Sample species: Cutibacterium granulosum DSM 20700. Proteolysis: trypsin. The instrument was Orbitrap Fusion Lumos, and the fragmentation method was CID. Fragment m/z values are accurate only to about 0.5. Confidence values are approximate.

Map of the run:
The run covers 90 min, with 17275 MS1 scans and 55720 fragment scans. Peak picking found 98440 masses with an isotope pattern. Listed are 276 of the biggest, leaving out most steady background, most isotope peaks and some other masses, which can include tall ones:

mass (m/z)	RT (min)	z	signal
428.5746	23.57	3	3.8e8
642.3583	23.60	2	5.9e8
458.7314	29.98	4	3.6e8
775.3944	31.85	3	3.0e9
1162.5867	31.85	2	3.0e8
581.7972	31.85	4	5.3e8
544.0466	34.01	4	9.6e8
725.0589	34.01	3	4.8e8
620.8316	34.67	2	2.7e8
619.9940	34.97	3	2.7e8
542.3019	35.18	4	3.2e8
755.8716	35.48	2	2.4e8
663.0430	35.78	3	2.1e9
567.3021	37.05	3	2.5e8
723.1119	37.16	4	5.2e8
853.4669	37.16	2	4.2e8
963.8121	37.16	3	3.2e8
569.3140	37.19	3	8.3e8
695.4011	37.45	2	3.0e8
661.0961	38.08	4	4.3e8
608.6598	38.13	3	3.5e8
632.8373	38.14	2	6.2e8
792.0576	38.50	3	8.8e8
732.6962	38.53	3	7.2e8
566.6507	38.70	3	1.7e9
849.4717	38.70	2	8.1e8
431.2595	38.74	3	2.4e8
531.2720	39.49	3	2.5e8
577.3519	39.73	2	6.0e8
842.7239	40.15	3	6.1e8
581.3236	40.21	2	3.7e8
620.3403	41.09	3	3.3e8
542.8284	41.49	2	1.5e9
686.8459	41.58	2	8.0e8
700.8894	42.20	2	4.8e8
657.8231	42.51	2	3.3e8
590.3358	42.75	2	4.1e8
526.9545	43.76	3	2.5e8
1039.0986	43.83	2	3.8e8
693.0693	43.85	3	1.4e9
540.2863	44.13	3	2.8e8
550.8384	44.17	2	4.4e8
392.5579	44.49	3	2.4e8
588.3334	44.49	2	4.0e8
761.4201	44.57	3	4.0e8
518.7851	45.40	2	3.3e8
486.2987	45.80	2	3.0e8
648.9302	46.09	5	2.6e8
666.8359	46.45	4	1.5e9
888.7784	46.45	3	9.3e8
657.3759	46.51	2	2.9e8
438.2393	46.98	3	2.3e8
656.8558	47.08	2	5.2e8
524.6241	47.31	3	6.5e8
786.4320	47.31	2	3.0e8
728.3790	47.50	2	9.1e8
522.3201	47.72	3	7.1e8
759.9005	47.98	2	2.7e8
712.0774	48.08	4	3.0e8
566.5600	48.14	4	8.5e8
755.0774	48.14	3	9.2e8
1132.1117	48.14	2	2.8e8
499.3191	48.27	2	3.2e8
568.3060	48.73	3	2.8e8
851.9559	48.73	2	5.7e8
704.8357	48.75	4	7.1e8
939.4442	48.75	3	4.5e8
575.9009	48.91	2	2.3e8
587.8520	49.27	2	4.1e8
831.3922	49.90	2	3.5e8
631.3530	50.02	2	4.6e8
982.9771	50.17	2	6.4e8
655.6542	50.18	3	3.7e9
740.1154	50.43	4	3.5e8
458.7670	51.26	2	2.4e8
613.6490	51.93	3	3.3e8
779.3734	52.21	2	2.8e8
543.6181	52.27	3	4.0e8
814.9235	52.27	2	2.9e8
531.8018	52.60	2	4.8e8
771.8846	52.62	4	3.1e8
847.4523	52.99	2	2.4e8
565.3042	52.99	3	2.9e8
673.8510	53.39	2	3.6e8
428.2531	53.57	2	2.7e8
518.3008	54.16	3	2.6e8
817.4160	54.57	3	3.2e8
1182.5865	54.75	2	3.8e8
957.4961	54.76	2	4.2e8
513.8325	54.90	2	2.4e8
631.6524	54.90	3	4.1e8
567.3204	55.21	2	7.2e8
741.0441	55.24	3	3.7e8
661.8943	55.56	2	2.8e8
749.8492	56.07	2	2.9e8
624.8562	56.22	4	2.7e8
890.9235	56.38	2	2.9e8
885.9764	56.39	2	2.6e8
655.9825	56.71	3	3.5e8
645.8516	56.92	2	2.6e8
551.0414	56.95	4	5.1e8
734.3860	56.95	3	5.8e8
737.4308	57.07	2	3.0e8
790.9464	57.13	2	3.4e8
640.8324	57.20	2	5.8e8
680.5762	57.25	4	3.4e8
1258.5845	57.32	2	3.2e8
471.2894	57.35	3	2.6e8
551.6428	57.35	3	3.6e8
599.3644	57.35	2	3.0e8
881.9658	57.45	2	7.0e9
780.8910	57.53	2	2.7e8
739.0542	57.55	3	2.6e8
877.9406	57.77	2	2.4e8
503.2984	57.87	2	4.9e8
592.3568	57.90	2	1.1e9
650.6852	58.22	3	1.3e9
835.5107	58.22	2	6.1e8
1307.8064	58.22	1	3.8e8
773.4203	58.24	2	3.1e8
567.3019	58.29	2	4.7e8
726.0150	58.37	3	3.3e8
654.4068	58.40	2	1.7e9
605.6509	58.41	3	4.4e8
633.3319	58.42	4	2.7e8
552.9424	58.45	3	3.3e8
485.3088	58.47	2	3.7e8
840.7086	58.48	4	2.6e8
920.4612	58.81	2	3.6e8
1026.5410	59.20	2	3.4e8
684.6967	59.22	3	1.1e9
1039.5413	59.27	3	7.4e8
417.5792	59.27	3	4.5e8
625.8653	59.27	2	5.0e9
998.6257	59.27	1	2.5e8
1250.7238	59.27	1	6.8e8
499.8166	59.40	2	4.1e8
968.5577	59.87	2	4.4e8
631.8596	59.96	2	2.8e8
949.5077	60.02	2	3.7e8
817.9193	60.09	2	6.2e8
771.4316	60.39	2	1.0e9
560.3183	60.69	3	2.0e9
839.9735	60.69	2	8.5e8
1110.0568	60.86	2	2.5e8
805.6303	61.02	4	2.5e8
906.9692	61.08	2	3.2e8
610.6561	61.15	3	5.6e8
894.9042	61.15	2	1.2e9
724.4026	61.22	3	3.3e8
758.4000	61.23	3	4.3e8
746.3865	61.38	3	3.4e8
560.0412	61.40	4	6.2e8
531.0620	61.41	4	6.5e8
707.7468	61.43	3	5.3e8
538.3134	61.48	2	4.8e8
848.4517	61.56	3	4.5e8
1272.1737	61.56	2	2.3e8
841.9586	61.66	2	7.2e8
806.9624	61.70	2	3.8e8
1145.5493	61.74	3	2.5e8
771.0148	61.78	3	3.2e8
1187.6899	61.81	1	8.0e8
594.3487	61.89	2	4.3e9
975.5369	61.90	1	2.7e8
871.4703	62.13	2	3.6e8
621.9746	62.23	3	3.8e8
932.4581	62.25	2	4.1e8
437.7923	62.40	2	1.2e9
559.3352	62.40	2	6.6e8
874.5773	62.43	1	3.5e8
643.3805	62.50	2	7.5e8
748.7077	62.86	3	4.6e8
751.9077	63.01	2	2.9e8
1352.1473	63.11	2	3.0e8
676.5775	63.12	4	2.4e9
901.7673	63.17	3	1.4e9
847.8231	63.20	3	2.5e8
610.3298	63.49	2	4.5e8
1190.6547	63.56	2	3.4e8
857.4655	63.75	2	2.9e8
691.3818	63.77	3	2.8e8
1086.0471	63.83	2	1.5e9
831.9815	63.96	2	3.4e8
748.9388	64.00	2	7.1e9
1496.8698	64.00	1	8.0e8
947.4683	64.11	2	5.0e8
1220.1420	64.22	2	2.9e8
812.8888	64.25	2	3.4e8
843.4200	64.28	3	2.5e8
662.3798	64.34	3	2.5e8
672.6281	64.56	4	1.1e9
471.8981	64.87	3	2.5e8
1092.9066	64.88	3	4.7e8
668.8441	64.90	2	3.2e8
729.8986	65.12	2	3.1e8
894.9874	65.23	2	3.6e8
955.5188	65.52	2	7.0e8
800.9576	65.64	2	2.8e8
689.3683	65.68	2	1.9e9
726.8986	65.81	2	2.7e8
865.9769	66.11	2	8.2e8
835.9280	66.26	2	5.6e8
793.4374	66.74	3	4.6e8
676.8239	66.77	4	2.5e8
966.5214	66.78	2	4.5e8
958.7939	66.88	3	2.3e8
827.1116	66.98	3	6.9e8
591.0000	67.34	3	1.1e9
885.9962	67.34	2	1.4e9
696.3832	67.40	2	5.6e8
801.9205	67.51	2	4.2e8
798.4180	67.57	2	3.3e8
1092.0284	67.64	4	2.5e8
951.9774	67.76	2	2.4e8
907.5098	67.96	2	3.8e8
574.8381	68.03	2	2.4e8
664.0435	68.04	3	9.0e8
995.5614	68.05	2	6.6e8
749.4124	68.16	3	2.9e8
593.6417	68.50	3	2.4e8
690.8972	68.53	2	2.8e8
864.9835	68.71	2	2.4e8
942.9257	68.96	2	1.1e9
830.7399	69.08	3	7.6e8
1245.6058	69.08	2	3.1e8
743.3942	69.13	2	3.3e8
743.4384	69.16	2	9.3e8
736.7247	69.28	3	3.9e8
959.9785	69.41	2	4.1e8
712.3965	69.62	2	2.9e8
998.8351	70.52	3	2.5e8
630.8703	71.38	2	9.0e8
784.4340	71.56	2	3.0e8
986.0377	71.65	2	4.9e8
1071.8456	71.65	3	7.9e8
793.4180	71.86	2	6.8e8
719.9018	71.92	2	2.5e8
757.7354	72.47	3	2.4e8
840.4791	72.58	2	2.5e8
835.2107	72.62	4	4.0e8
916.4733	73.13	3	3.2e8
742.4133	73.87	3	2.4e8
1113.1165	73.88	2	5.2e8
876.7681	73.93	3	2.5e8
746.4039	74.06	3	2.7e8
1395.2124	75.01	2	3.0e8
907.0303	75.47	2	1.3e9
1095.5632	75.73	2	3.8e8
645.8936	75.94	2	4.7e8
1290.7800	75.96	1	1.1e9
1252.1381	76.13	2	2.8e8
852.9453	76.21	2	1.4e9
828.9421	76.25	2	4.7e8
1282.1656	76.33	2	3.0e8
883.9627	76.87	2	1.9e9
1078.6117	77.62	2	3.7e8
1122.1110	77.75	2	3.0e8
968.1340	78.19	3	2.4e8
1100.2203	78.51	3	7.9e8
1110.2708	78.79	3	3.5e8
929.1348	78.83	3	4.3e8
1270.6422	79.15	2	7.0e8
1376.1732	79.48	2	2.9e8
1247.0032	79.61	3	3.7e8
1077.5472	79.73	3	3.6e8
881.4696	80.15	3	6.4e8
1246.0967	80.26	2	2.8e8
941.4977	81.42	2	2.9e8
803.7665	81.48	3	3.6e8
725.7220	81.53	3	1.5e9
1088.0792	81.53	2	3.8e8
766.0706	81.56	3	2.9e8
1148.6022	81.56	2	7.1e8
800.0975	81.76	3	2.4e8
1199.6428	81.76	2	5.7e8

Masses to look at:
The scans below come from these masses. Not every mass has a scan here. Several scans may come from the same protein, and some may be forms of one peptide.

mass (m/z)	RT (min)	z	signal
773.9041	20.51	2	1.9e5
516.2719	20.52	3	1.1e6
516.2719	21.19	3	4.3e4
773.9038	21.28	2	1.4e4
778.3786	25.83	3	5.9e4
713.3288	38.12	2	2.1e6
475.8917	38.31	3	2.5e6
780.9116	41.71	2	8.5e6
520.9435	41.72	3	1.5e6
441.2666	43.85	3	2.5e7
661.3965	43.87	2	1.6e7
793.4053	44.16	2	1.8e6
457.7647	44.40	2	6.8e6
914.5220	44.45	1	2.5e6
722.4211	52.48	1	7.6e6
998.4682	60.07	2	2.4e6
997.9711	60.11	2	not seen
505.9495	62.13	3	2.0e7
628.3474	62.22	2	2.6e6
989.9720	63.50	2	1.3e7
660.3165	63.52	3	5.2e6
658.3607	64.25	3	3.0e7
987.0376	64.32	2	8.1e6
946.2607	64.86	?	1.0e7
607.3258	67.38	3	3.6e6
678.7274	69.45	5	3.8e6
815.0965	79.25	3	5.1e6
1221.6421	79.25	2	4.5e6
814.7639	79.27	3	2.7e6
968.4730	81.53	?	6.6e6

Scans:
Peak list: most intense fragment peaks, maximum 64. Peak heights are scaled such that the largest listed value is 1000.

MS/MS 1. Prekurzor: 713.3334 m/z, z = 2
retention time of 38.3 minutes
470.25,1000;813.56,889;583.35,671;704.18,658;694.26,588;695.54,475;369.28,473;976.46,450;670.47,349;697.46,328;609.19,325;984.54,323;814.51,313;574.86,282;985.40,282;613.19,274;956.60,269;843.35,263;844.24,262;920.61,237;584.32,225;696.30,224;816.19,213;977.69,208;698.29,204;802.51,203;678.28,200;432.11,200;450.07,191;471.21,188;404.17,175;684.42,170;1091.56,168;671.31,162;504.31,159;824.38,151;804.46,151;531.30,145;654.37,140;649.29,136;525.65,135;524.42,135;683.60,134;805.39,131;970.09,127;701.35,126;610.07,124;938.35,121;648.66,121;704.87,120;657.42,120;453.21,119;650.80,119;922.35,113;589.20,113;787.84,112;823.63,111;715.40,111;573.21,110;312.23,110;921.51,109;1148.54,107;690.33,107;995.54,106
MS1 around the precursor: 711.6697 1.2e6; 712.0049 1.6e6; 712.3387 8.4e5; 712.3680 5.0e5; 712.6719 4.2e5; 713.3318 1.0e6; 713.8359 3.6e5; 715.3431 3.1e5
Peak identities: y2 +HR = 312.23, y3 +G = 369.28, y4 +T = 470.25, y5 +I = 583.35, y7 +VM = 813.56, y8 +Y = 976.46, y9 +D = 1091.56, y10 +G = 1148.54, y10++ = 574.86, b5 = 450.07, b6 +Y = 613.19, b8 +VM = 843.35, b9 +I = 956.60, y4-NH3 = 453.21, b5-H2O = 432.11, b7-H2O = 694.26, b9-H2O = 938.35, precursor-H2O++ = 704.18, y4 isotope = 471.21, y5 isotope = 584.32, y7 isotope = 814.51
Peptide candidates:
- GGYGDYVMITGHR: 99%
From: DUF3097 domain-containing protein (L860_05035, A0A9X5LUI1)

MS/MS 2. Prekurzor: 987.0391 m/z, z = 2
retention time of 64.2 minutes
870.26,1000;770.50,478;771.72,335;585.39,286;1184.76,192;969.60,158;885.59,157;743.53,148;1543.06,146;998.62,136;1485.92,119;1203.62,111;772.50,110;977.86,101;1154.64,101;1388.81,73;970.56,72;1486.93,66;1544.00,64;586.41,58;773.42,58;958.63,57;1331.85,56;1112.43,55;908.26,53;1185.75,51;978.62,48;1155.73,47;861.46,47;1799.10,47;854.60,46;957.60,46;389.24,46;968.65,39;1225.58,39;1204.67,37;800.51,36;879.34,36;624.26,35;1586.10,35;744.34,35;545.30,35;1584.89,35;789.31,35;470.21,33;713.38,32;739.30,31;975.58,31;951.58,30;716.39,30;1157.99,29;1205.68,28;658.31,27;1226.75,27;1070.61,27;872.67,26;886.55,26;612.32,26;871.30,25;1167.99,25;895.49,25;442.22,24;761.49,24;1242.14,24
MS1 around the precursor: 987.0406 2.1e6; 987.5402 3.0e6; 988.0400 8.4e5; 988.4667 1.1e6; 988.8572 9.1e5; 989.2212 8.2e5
Peak identities: y3 +TLR = 389.24, y7 = 770.50, y8 +D = 885.59, y9 +I = 998.62, y10 +W = 1184.76, y11 +F = 1331.85, y13 +PG = 1485.92, y14 +G = 1543.06, y16++ +PV = 870.26, b9 = 975.58, b11 +ID = 1203.62, b15 = 1584.89, b17 +TL = 1799.10, b9-H2O = 957.60, b10-H2O = 1070.61, a8 = 761.49, b6 or y5 = 585.39, y13++ or b14++ = 743.53, precursor-H2O++ = 977.86, y8 isotope = 886.55, b11 isotope = 1204.67, y13 isotope = 1486.93, y14 isotope = 1544.00
Peptide candidates:
- SFPVGPGFWIDGKPVTLR: 99%
From: DUF3097 domain-containing protein (L860_05035, A0A9X5LUI1)

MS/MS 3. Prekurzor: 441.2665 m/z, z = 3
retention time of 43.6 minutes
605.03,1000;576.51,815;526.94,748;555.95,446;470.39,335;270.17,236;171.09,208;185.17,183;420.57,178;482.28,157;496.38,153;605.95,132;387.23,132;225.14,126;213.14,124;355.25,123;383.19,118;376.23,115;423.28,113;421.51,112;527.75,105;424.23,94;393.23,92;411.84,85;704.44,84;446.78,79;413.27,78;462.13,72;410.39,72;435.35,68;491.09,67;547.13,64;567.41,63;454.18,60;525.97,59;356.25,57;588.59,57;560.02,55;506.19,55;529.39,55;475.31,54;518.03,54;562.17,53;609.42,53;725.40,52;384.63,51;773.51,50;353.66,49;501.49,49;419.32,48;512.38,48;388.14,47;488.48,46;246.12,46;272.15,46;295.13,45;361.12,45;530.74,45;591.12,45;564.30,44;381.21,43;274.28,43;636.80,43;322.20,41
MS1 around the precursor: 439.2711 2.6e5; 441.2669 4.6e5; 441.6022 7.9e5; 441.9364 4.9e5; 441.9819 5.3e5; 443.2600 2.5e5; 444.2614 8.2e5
Peak identities: y4 = 376.23, y5 +V = 475.31, y7 +HL = 725.40, y8++ +D = 420.57, y9++ +V = 470.39, y10++ +L = 526.94, y11++ +V = 576.51, y12++ +G = 605.03, b2 +LG = 171.09, b3 +V = 270.17, b4 +L = 383.19, b5 +V = 482.28, y8-H2O++ = 411.84, a4 = 355.25
Peptide candidates:
- LGVLVDHLVAGTK: 99%
From: DUF3097 domain-containing protein (L860_05035, A0A9X5LUI1)

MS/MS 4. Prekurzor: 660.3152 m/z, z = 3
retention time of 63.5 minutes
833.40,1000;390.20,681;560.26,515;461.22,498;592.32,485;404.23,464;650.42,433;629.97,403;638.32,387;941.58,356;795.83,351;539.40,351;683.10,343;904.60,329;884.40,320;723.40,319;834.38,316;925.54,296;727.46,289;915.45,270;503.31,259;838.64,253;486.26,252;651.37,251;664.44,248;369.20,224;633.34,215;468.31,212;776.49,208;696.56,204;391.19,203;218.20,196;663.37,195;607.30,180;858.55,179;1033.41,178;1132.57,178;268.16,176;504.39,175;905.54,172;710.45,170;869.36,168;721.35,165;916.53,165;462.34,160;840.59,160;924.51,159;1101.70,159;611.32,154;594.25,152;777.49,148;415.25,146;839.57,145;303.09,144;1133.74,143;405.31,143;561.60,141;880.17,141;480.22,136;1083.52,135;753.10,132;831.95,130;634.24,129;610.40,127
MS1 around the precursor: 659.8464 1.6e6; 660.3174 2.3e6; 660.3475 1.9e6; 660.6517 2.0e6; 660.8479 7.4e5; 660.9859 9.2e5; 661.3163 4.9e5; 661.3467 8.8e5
Peak identities: y2 +QR = 303.09, y3 +S = 390.20, y4 +L = 503.31, y5 +G = 560.26, y6 +Y = 723.40, y8 +SD = 925.54, y11++ +YGL = 629.97, y15++ = 831.95, b4 = 480.22, b6 +GL = 650.42, b7 +A = 721.35, b8 +Y = 884.40, b9 +G = 941.58, b13++ = 710.45, b15++ +GL = 795.83, y4-NH3 = 486.26, b6-NH3 = 633.34, y3 isotope = 391.19
Peptide candidates:
- AMNYGLAYGLSDYGLSQR: 99%
From: DNA polymerase I (polA, U1FAR7)

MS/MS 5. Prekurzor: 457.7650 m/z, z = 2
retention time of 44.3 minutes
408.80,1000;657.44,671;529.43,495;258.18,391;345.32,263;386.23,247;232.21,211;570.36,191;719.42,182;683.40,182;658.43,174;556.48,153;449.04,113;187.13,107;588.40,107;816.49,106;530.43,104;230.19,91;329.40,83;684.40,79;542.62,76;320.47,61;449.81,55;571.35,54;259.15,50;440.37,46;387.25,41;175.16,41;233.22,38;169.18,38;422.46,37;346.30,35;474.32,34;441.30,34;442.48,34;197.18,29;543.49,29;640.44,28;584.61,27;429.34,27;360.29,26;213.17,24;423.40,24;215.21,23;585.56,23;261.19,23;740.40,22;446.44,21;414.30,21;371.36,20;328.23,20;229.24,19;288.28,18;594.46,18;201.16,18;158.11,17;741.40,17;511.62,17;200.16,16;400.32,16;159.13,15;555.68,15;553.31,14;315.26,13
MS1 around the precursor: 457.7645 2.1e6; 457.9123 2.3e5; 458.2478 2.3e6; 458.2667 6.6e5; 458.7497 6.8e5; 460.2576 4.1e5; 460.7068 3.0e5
Peak identities: y1 +R = 175.16, y2 +G = 232.21, y3 +L = 345.32, y5 +AI = 529.43, y6 +Q = 657.44, y6++ = 329.40, b2 +AW = 258.18, b3 +Q = 386.23, b5 +AI = 570.36, b6 +L = 683.40, b7 +G = 740.40, y2-NH3 = 215.21, y3-NH3 = 328.23, y6-NH3 = 640.44, a2 = 230.19, precursor-H2O++ = 449.04, b3 isotope = 387.25, y5 isotope = 530.43, b5 isotope = 571.35, y6 isotope = 658.43, b6 isotope = 684.40
Peptide candidates:
- AWQAILGR: 99%
From: DUF3097 domain-containing protein (L860_05035, A0A9X5LUI1)

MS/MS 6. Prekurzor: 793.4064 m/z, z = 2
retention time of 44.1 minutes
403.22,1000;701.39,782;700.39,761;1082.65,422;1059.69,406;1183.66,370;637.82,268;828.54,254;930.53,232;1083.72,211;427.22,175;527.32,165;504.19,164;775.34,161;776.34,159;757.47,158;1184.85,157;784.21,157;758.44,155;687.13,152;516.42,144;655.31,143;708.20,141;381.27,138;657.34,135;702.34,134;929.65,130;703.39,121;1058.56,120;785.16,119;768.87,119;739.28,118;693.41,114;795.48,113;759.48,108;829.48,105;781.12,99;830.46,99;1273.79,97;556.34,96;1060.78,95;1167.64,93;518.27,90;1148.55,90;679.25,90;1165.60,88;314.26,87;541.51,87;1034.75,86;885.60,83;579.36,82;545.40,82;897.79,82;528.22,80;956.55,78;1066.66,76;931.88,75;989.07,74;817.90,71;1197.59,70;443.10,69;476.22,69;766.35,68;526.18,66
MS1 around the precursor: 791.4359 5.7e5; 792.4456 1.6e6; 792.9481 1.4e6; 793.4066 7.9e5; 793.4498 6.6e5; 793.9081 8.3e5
Peak identities: y3 +PMR = 403.22, y4 +I = 516.42, y6 +QN = 758.44, y9 +PNL = 1082.65, y10 +D = 1197.59, y12++ +ST = 693.41, b5 = 504.19, b8 +PNL = 828.54, b9 +Q = 956.55, b11 +NI = 1183.66, b11-H2O = 1165.60, a5 = 476.22, b8 isotope = 829.48, y9 isotope = 1083.72, b11 isotope = 1184.85
Peptide candidates:
- LSSTDPNLQNIPMR: 99%
From: DNA polymerase I (polA, U1FAR7)

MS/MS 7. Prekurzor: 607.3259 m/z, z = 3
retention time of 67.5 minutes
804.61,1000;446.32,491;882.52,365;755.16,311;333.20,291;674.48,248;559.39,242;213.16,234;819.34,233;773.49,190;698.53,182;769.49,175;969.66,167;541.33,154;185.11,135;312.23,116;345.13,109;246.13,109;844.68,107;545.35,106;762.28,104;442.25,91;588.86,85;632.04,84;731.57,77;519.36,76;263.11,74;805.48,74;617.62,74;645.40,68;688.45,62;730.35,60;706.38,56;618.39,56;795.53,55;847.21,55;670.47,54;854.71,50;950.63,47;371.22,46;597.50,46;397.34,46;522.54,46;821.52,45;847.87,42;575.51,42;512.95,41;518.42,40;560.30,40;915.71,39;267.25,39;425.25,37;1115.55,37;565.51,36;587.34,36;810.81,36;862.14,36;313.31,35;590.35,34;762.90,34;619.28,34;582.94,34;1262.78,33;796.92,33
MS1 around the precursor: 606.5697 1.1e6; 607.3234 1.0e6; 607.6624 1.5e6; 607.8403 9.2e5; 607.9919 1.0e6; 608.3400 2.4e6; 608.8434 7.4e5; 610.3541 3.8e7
Peak identities: y9++ = 597.50, y11++ +TT = 698.53, y13++ +VL = 804.61, b2 +VL = 213.16, b4 +VL = 425.25, b10++ = 559.39, a2 = 185.11, y2 or b3 = 312.23, y12++ or b13++ = 755.16
Peptide candidates:
- VLVLTTFDIDEYVHR: 45%
From: LuxR family transcriptional regulator (L860_06270, A0A9X5R2X6), if the peptide is right

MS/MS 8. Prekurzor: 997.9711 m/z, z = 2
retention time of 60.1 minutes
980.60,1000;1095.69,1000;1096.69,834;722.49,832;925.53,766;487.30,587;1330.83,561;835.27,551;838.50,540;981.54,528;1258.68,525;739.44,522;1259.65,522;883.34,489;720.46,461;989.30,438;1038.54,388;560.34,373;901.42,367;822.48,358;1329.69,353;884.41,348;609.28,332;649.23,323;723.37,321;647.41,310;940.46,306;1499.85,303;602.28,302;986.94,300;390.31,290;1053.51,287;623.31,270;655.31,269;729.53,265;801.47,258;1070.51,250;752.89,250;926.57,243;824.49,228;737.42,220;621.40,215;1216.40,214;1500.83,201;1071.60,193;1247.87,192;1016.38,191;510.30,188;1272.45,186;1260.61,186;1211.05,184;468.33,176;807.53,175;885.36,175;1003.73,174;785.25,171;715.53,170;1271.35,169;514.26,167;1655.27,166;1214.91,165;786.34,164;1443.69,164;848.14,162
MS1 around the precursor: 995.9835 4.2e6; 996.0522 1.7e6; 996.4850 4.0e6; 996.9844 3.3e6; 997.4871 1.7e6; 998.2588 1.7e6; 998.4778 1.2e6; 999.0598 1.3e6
Relative to scan 4, the neutral mass is about 16.00 Da heavier. The peaks in common include scan 4's y3, y5 and y8. Shifted by that mass: scan 4's b7 to 737.42.
Peak identities: y3 +SQR = 390.31, y5 +GL = 560.34, y7 +DY = 838.50, y8 +S = 925.53, y9 +L = 1038.54, y10 +G = 1095.69, y11 +Y = 1258.68, y12 +A = 1329.69, y14 +GL = 1499.85, b7 = 737.42, b10 +YGL = 1070.51, b6-NH3 = 649.23, b8-NH3 = 883.34, b9-NH3 = 940.46, b10-NH3 = 1053.51, a4 = 468.33, precursor-H2O++ = 989.30, b8-NH3 isotope = 884.41, y8 isotope = 926.57, b10 isotope = 1071.60, y10 isotope = 1096.69, y11 isotope = 1259.65, y14 isotope = 1500.83
Peptide candidates:
- AM[+15.9949]NYGLAYGLSDYGLSQR: 99%
From: DNA polymerase I (polA, U1FAR7)

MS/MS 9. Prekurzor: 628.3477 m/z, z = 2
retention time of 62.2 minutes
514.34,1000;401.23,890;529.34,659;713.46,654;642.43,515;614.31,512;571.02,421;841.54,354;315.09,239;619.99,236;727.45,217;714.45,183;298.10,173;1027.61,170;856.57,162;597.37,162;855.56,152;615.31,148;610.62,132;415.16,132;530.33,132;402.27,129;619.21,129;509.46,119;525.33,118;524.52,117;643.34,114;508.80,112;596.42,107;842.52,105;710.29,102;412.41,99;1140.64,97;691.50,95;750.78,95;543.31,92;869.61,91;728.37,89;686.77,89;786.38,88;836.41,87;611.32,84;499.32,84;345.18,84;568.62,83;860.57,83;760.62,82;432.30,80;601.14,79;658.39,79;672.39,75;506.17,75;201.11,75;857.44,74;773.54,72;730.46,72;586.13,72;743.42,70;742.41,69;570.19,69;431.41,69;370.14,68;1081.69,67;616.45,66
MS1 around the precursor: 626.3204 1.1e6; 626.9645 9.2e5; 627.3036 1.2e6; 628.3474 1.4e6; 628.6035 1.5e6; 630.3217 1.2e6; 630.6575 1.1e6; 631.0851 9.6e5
Peak identities: y3 +PER = 401.23, y4 +K = 529.34, y5 +I = 642.43, y6 +A = 713.46, y7 +Q = 841.54, y8 +W = 1027.61, y8++ = 514.34, y9 +I = 1140.64, y9++ = 571.02, b3 +DIW = 415.16, b4 +Q = 543.31, b5 +A = 614.31, b6 +I = 727.45, b7 +K = 855.56, b9 +PE = 1081.69, b4-H2O = 525.33, b5-H2O = 596.42, b5-NH3 = 597.37, b6-NH3 = 710.29, a2 = 201.11, y3 isotope = 402.27, y4 isotope = 530.33, b5 isotope = 615.31, y5 isotope = 643.34, y6 isotope = 714.45, b6 isotope = 728.37, y7 isotope = 842.52
Peptide candidates:
- DIWQAIKPER: 99%
From: DUF3097 domain-containing protein (L860_05035, A0A9X5LUI1)

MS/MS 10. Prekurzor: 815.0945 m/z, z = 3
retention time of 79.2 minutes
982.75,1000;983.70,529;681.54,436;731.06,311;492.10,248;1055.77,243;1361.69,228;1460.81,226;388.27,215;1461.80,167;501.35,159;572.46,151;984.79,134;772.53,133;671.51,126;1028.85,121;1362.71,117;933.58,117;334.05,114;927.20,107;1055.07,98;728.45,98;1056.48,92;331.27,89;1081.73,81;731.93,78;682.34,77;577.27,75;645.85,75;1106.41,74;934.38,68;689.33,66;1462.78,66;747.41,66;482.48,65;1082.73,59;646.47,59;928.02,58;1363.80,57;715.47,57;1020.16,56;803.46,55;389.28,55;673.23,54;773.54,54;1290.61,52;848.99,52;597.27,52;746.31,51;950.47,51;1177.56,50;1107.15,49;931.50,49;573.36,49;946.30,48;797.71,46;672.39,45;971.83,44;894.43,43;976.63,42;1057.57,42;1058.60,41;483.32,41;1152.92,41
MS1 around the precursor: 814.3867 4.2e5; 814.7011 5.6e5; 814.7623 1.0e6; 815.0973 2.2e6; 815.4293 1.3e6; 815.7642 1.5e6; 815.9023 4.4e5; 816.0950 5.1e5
Peak identities: y3 +VGR = 331.27, y4 +G = 388.27, y5 +I = 501.35, y6 +A = 572.46, y7 +V = 671.51, y8 +T = 772.53, y10 +PL = 982.75, y10++ = 492.10, y11 +V = 1081.73, y12 +A = 1152.92, y18++ = 848.99, b7 = 746.31, b8 +G = 803.46, b10 +GA = 931.50, b12 +MD = 1177.56, b13 +L = 1290.61, b13++ = 645.85, b14 +A = 1361.69, b14++ = 681.54, b15 +V = 1460.81, b15++ = 731.06, b22++ = 1056.48, b6-H2O = 597.27, b7-H2O = 728.45, b19-H2O++ = 927.20, y4 isotope = 389.28, y6 isotope = 573.36, y8 isotope = 773.54, y10 isotope = 983.70, y11 isotope = 1082.73, b14 isotope = 1362.71, b15 isotope = 1461.80
Peptide candidates:
- EVVTDAMGGAMDLAVPLTVAIGVGR isolated at M+1: 99%
From: DNA polymerase I (polA, U1FAR7)

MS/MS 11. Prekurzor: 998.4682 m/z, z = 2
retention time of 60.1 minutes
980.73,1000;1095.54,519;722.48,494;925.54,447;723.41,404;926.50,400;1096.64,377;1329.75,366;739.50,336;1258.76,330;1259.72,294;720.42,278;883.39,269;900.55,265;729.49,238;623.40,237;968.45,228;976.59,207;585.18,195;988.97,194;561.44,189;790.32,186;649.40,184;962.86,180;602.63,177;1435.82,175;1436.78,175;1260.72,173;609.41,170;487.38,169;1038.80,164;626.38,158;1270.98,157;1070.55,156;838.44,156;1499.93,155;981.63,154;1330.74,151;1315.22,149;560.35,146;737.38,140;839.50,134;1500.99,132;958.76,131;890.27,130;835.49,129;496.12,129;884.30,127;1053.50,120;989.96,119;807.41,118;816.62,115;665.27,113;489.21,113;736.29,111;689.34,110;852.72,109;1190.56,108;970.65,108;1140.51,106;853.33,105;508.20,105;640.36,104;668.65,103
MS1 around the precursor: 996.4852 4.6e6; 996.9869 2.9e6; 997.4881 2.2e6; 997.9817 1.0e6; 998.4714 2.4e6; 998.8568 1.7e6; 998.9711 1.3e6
Peak identities: y5 = 560.35, y7 +DY = 838.44, y8 +S = 925.54, y9 +L = 1038.80, y10 +G = 1095.54, y11 +Y = 1258.76, y12 +A = 1329.75, y14 +GL = 1499.93, b4 = 496.12, b7 +GLA = 737.38, b8 +Y = 900.55, b10 +GL = 1070.55, b13 +SDY = 1435.82, b6-NH3 = 649.40, b7-NH3 = 720.42, b8-NH3 = 883.39, b10-NH3 = 1053.50, b11-NH3 = 1140.51, precursor-H2O++ = 988.97, b8-NH3 isotope = 884.30, y10 isotope = 1096.64, y11 isotope = 1259.72, y12 isotope = 1330.74, b13 isotope = 1436.78, y14 isotope = 1500.99
Peptide candidates:
- AM[+15.9949]NYGLAYGLSDYGLSQR isolated at M+1: 99%
From: DNA polymerase I (polA, U1FAR7)

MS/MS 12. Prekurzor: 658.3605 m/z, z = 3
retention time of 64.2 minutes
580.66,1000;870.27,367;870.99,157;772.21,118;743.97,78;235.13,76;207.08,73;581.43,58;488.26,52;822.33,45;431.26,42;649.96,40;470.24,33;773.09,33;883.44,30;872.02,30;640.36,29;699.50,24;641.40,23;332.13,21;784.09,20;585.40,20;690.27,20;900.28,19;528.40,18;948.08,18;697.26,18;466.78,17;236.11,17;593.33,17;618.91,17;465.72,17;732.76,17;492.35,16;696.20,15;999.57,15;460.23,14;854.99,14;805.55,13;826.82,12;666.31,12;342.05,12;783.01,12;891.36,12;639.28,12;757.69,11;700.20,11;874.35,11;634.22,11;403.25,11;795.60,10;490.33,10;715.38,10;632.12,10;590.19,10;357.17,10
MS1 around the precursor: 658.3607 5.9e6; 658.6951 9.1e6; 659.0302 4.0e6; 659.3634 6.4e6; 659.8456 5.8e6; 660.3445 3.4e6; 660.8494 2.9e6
Peak identities: y14++ = 772.21, y16++ +PV = 870.27, y16+++ = 580.66, b2 +SF = 235.13, b3 +P = 332.13, b4 +V = 431.26, b15-H2O++ = 784.09, a2 = 207.08
Peptide candidates:
- SFPVGPGFWIDGKPVTLR: 99%
From: DUF3097 domain-containing protein (L860_05035, A0A9X5LUI1)

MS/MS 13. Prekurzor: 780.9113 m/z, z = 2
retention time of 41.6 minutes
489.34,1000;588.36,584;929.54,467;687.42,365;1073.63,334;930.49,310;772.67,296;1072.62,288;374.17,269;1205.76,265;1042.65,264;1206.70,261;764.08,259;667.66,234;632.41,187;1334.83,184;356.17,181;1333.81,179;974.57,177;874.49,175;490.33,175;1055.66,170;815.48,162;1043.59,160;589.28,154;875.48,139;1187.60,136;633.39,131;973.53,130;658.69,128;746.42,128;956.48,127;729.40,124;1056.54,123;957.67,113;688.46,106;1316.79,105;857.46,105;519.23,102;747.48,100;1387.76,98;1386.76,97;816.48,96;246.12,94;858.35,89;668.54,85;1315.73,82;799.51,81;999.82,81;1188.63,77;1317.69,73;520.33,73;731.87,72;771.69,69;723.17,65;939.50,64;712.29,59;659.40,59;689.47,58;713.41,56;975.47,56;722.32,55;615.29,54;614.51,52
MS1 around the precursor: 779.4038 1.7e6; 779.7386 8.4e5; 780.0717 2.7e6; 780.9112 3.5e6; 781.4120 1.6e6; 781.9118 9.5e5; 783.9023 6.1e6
Peak identities: y2 +AR = 246.12, y3 +Q = 374.17, y4 +D = 489.34, y5 +V = 588.36, y6 +V = 687.42, y7 +Q = 815.48, y8 +N = 929.54, y9 +L = 1042.65, y10 +Y = 1205.76, y11 +Q = 1333.81, y11++ = 667.66, b3 +VQQ = 356.17, b4 +Y = 519.23, b5 +L = 632.41, b6 +N = 746.42, b7 +Q = 874.49, b8 +V = 973.53, b9 +V = 1072.62, b10 +D = 1187.60, b11 +Q = 1315.73, b12 +A = 1386.76, y12-H2O++ = 722.32, b5-H2O = 614.51, b5-NH3 = 615.29, b6-NH3 = 729.40, b7-NH3 = 857.46, b8-NH3 = 956.48, b9-NH3 = 1055.66, y4 isotope = 490.33, y5 isotope = 589.28, y6 isotope = 688.46, y7 isotope = 816.48, y8 isotope = 930.49, y9 isotope = 1043.59, b9-NH3 isotope = 1056.54, y11 isotope = 1334.83, b12 isotope = 1387.76
Peptide candidates:
- VQQYLNQVVDQAR: 99%
From: DNA polymerase I (polA, U1FAR7)

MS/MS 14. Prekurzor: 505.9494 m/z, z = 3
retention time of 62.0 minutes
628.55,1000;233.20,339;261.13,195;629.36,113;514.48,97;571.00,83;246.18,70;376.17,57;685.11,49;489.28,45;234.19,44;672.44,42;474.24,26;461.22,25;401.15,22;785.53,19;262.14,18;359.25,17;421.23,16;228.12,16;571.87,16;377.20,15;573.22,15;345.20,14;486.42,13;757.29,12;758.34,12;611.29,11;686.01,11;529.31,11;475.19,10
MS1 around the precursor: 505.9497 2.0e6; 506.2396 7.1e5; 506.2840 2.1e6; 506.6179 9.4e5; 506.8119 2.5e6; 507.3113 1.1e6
Relative to scan 9, this peptide measures about 260.15 Da heavier. The peaks in common include that scan's y3, y8++ and y9++.
Peak identities: y3 +PER = 401.15, y8++ = 514.48, y9++ +I = 571.00, y10++ +D = 628.55, y11++ +I = 685.11, b2 +FI = 261.13, b3 +D = 376.17, b4 +I = 489.28, a2 = 233.20, a4 = 461.22, b3 isotope = 377.20
Peptide candidates:
- FIDIWQAIKPER: 99%
From: DUF3097 domain-containing protein (L860_05035, A0A9X5LUI1)

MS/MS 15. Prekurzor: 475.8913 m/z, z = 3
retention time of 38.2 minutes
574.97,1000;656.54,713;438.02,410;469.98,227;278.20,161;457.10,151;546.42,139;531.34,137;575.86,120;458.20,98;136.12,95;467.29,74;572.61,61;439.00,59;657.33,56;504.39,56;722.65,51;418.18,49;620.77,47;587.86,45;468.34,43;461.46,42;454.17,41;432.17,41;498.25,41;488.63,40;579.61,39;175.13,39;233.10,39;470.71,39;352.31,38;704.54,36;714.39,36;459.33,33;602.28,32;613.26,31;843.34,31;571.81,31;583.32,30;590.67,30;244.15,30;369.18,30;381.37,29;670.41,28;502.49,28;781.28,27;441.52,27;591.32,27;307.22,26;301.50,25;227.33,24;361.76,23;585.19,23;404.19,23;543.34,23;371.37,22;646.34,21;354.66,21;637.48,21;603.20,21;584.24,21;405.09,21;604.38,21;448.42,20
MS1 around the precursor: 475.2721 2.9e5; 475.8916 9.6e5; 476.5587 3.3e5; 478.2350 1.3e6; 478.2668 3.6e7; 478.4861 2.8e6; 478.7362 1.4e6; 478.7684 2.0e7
Same neutral mass as scan 1, in a different charge state and at about the same time. The peaks in common include scan 1's b6, b8, y3, y5 and y10++.
Peak identities: y1 +R = 175.13, y3 +GH = 369.18, y5 +IT = 583.32, y6 +M = 714.39, y9++ +DYV = 546.42, y10++ +G = 574.97, y11++ +Y = 656.54, y11+++ = 438.02, y12+++ +G = 457.10, b3 +GGY = 278.20, b6 +GDY = 613.26, b8 +VM = 843.34, immonium Y = 136.12
Peptide candidates:
- GGYGDYVMITGHR: 99%
From: DUF3097 domain-containing protein (L860_05035, A0A9X5LUI1)

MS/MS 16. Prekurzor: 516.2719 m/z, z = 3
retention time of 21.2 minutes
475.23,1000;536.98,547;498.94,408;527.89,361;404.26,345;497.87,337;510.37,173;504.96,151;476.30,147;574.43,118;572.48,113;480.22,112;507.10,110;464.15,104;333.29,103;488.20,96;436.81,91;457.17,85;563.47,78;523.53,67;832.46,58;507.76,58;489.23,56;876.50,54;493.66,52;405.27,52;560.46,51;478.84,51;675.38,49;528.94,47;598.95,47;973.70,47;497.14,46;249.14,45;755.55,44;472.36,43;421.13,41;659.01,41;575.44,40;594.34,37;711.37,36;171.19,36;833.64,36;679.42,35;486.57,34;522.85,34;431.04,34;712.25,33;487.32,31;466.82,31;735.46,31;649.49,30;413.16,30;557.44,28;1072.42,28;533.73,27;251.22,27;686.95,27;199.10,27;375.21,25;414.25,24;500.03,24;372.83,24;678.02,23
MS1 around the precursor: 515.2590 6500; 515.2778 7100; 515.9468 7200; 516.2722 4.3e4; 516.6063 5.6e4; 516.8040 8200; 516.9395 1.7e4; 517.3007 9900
Peak identities: y3 +TGR = 333.29, y4 +A = 404.26, y5 +A = 475.23, y6 +V = 574.43, y7 +T = 675.38, b2 +IH = 251.22, b7++ = 436.81, b8 +T = 973.70, b8++ = 487.32, b9++ +V = 536.98, b10++ +A = 572.48, b13++ +ATG = 686.95, b9-H2O++ = 527.89, y5-H2O or y9-H2O++ = 457.17, precursor-H2O+++ = 510.37, y4 isotope = 405.27, y5 isotope = 476.30, y6 isotope = 575.44
Peptide candidates:
- IHTTYQQTVAATGR: 99%
From: DNA polymerase I (polA, U1FAR7)

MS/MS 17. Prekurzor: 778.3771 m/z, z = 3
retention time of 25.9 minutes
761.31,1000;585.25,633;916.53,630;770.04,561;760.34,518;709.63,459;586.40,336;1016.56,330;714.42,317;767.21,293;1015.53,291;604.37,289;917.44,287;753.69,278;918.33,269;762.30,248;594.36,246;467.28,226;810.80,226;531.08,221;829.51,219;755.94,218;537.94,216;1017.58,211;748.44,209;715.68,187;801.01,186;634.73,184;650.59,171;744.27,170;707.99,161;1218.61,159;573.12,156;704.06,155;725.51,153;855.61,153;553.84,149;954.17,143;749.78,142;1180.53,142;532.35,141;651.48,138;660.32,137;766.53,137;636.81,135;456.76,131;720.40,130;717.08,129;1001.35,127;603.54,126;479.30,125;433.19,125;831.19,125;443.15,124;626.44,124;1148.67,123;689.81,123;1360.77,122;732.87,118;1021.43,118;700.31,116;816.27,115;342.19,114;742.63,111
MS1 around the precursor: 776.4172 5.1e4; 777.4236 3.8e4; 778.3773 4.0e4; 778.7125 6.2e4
Peak identities: y5 = 585.25, y6 +E = 714.42, y7 +D = 829.51, y8 +S = 916.53, y9 +V = 1015.53, y12++ +GSL = 636.81, y15++ +TAS = 766.53, b5 = 467.28, b13++ = 603.54, b15++ +LV = 709.63, b17++ +SD = 810.80, b13-H2O++ = 594.36, y8 isotope = 917.44
Peptide candidates:
- [-17.0265]-QGAARPTHTASGSLVSDEPEPSR: 90%
From: DUF3097 domain-containing protein (L860_05035, A0A9X5LUI1)

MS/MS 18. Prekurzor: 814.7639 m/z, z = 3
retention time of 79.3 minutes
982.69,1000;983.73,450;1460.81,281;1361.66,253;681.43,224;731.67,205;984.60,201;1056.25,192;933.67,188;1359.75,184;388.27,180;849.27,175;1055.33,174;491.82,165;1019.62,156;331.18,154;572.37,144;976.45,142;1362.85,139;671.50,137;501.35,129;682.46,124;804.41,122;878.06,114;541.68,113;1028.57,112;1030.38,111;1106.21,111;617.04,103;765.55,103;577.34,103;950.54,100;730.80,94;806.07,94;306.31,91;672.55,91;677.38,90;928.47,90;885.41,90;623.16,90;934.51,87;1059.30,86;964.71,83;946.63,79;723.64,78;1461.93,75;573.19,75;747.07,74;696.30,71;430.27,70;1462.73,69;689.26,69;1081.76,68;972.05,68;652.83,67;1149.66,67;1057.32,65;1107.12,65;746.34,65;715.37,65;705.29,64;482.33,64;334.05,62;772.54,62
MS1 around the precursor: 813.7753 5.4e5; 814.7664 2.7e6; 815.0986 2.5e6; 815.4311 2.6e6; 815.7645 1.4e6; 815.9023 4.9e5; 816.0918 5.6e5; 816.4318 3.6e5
Peak identities: y3 +VGR = 331.18, y4 +G = 388.27, y5 +I = 501.35, y6 +A = 572.37, y7 +V = 671.50, y8 +T = 772.54, y10 +PL = 982.69, y10++ = 491.82, y11 +V = 1081.76, y11++ = 541.68, y12++ +A = 577.34, y18++ = 849.27, b7 = 746.34, b14 = 1361.66, b14++ = 681.43, b15 +V = 1460.81, b15++ = 730.80, b23++ = 1106.21, y10-H2O = 964.71, y10 isotope = 983.73, b14 isotope = 1362.85, b15 isotope = 1461.93
Peptide candidates:
- EVVTDAMGGAMDLAVPLTVAIGVGR: 99%
From: DNA polymerase I (polA, U1FAR7)

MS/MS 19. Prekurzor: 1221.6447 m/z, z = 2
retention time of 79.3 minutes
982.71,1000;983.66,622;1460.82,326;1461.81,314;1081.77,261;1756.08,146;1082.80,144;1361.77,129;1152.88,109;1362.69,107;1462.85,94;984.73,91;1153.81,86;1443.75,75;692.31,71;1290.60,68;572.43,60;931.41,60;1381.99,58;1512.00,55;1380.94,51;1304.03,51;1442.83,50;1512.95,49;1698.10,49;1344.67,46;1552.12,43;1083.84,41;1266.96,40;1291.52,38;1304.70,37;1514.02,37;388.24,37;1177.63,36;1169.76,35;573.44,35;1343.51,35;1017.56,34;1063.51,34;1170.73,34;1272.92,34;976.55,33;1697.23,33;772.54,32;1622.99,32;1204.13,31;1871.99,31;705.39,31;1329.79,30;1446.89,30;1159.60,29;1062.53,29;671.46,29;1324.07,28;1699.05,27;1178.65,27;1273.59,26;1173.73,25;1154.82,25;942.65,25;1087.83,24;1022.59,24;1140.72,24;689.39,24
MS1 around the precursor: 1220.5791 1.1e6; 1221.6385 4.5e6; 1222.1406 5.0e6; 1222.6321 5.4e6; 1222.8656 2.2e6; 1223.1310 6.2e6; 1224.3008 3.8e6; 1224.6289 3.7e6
Same neutral mass as scan 18, at another charge and at about the same time. Shared peaks include that scan's b14, b15, y4, y6, y7, y8, y10 and y11.
Peak identities: y4 = 388.24, y6 +AI = 572.43, y7 +V = 671.46, y8 +T = 772.54, y10 +PL = 982.71, y11 +V = 1081.77, y12 +A = 1152.88, y14 +DL = 1380.94, y15 +M = 1512.00, b10 = 931.41, b11 +M = 1062.53, b12 +D = 1177.63, b13 +L = 1290.60, b14 +A = 1361.77, b15 +V = 1460.82, y17-NH3 = 1622.99, b12-H2O = 1159.60, b15-H2O = 1442.83, b15-NH3 = 1443.75, y10 isotope = 983.66, y11 isotope = 1082.80, y12 isotope = 1153.81, b12 isotope = 1178.65, b13 isotope = 1291.52, b14 isotope = 1362.69, b15 isotope = 1461.81, y15 isotope = 1512.95
Peptide candidates:
- EVVTDAMGGAMDLAVPLTVAIGVGR: 90%
From: DNA polymerase I (polA, U1FAR7)

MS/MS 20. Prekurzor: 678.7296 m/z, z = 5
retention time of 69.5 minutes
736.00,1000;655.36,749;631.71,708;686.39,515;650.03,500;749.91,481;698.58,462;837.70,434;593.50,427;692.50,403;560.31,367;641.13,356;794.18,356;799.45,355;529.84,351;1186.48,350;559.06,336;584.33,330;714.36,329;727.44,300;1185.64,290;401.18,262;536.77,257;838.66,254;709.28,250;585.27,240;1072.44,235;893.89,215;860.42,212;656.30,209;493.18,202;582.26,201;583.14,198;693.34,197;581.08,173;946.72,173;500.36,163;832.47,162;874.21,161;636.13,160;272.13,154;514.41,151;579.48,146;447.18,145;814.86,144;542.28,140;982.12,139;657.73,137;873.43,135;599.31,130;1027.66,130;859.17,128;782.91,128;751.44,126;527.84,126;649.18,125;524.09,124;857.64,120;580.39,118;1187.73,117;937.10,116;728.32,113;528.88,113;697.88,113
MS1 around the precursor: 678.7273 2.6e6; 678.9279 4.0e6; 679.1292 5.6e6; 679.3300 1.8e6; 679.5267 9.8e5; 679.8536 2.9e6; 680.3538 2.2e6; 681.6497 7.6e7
Peak identities: y14++ = 794.18, y15++ +S = 837.70, y15+++ = 559.06, y16++ +A = 873.43, y17++ +F = 946.72, y17+++ = 631.71, y18++ +A = 982.12, y18+++ = 655.36, y20+++ +IE = 736.00, b5 = 524.09, b9++ = 493.18, b10 +S = 1072.44, b10++ = 536.77, b11 +L = 1185.64, b11++ = 593.50, b12++ +I = 650.03, b13++ +E = 714.36, b14++ +A = 749.91, b16++ +FA = 859.17
Peptide candidates:
- IMAHAC[+57.0215]GDESLIEAFASGLDFHTVTASHVFR: 90%
From: DNA polymerase I (polA, U1FAR7)

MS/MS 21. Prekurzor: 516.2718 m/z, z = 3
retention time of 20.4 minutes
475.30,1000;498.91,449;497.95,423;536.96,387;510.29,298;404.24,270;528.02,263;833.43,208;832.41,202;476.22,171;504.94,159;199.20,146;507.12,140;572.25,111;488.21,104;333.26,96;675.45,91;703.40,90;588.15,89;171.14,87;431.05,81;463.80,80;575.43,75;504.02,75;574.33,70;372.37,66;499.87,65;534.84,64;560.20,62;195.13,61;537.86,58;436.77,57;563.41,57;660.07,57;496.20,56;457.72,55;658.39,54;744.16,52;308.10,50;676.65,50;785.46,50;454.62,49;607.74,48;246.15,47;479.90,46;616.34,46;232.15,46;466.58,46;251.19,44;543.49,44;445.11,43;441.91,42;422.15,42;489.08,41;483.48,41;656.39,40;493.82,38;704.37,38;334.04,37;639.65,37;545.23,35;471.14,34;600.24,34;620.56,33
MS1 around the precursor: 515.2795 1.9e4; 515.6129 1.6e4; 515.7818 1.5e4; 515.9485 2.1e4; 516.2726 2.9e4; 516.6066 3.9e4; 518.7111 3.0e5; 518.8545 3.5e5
Same precursor as scan 16. Shared peaks include scan 16's b7++, b9++, b10++, y3, y4, y5, y6 and y7.
Peak identities: y2 +GR = 232.15, y3 +T = 333.26, y4 +A = 404.24, y5 +A = 475.30, y6 +V = 574.33, y7 +T = 675.45, b2 +IH = 251.19, b5 +TTY = 616.34, b7++ +QQ = 436.77, b9++ +TV = 536.96, b10++ +A = 572.25, b9-H2O++ = 528.02, precursor-H2O+++ = 510.29, y5 isotope = 476.22, y7 isotope = 676.65
Peptide candidates:
- IHTTYQQTVAATGR: 99%
From: DNA polymerase I (polA, U1FAR7)

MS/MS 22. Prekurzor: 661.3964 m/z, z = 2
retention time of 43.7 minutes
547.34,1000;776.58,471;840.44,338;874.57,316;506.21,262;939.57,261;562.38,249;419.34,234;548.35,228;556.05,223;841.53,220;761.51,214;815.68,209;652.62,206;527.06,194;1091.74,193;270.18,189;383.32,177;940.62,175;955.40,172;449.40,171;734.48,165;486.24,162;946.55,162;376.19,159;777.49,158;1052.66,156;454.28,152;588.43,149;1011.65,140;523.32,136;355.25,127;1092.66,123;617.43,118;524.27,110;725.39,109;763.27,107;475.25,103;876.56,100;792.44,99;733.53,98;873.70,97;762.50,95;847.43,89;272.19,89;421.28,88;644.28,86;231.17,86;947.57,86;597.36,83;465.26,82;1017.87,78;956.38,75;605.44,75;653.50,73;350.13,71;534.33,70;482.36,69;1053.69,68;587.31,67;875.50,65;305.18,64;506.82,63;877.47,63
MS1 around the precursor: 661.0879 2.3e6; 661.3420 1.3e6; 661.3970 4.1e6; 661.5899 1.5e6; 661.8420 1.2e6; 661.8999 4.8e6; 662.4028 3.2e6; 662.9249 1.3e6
Same neutral mass as scan 3, in a different charge state and at about the same time. The peaks in common include scan 3's b3, b4, b5, y4, y5 and y7.
Peak identities: y3 +GTK = 305.18, y4 +A = 376.19, y5 +V = 475.25, y6 +L = 588.43, y7 +H = 725.39, y8 +D = 840.44, y9 +V = 939.57, y10 +L = 1052.66, b3 +LGV = 270.18, b4 +L = 383.32, b5 +V = 482.36, b6 +D = 597.36, b7 +H = 734.48, b8 +L = 847.43, b9 +V = 946.55, y2-NH3 = 231.17, a4 = 355.25, a5 = 454.28, precursor-H2O++ = 652.62, y8 isotope = 841.53, y9 isotope = 940.62, b9 isotope = 947.57, y10 isotope = 1053.69
Peptide candidates:
- LGVLVDHLVAGTK: 99%
From: DUF3097 domain-containing protein (L860_05035, A0A9X5LUI1)

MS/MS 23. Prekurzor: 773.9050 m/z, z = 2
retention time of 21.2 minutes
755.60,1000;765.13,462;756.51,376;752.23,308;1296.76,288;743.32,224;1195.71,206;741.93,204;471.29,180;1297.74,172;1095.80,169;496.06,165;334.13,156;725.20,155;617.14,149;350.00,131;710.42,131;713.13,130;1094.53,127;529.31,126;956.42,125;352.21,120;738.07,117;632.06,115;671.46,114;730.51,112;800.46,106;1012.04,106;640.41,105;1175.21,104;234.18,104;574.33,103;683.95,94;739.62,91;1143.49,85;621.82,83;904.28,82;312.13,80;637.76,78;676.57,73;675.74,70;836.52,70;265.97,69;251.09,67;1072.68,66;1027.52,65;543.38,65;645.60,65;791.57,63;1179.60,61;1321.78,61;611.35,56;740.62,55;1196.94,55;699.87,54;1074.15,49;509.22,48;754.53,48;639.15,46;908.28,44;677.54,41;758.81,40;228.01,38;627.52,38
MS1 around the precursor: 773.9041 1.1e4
Peak identities: y6 = 574.33, y10 = 1094.53, y11 +T = 1195.71, y12 +T = 1296.76, b2 +IH = 251.09, b3 +T = 352.21, b9 = 1072.68, b10 +A = 1143.49, b3-H2O = 334.13, b8-NH3 = 956.42, precursor-H2O++ = 765.13
Peptide candidates:
- IHTTYQQTVAATGR: 99%
From: DNA polymerase I (polA, U1FAR7)

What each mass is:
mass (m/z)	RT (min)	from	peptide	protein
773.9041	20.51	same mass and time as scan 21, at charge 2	IHTTYQQTVAATGR	polA
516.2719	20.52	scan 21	IHTTYQQTVAATGR	polA
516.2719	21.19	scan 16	IHTTYQQTVAATGR	polA
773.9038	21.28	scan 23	IHTTYQQTVAATGR	polA
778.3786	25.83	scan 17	[-17.0265]-QGAARPTHTASGSLVSDEPEPSR	DUF3097 domain-containing protein (A0A9X5LUI1)
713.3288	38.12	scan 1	GGYGDYVMITGHR	DUF3097 domain-containing protein (A0A9X5LUI1)
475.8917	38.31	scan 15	GGYGDYVMITGHR	DUF3097 domain-containing protein (A0A9X5LUI1)
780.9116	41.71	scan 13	VQQYLNQVVDQAR	polA
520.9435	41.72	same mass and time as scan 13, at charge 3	VQQYLNQVVDQAR	polA
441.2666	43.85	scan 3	LGVLVDHLVAGTK	DUF3097 domain-containing protein (A0A9X5LUI1)
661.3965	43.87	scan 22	LGVLVDHLVAGTK	DUF3097 domain-containing protein (A0A9X5LUI1)
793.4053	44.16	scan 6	LSSTDPNLQNIPMR	polA
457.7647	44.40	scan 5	AWQAILGR	DUF3097 domain-containing protein (A0A9X5LUI1)
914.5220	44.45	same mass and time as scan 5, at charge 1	AWQAILGR	DUF3097 domain-containing protein (A0A9X5LUI1)
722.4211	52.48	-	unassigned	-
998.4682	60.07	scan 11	AM[+15.9949]NYGLAYGLSDYGLSQR isolated at M+1	polA
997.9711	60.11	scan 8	AM[+15.9949]NYGLAYGLSDYGLSQR	polA
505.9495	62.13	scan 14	FIDIWQAIKPER	DUF3097 domain-containing protein (A0A9X5LUI1)
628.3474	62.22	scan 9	DIWQAIKPER	DUF3097 domain-containing protein (A0A9X5LUI1)
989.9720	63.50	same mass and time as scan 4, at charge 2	AMNYGLAYGLSDYGLSQR	polA
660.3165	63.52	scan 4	AMNYGLAYGLSDYGLSQR	polA
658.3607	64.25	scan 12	SFPVGPGFWIDGKPVTLR	DUF3097 domain-containing protein (A0A9X5LUI1)
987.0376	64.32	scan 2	SFPVGPGFWIDGKPVTLR	DUF3097 domain-containing protein (A0A9X5LUI1)
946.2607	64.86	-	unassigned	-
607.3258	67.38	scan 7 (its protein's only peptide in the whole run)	VLVLTTFDIDEYVHR (only a guess)	LuxR family transcriptional regulator (A0A9X5R2X6), if the peptide is right (rests on one peptide)
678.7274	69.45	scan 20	IMAHAC[+57.0215]GDESLIEAFASGLDFHTVTASHVFR	polA
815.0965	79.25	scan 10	EVVTDAMGGAMDLAVPLTVAIGVGR isolated at M+1	polA
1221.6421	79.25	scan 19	EVVTDAMGGAMDLAVPLTVAIGVGR	polA
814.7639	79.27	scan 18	EVVTDAMGGAMDLAVPLTVAIGVGR	polA
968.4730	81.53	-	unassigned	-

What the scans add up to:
- Scans 1, 2, 3, 5, 9, 12, 14, 15, 17 and 22: 7 peptides of DUF3097 domain-containing protein (L860_05035, A0A9X5LUI1). These scans cover residues 63-80, 85-107, 164-176, 187-211 and 247-254 of its 285 residues.
- Scans 4, 6, 8, 10, 11, 13, 16, 18, 19, 20, 21 and 23: 6 peptides of DNA polymerase I (polA, U1FAR7). These scans cover residues 614-641, 673-703, 719-736, 758-770 and 858-882 of its 889 residues.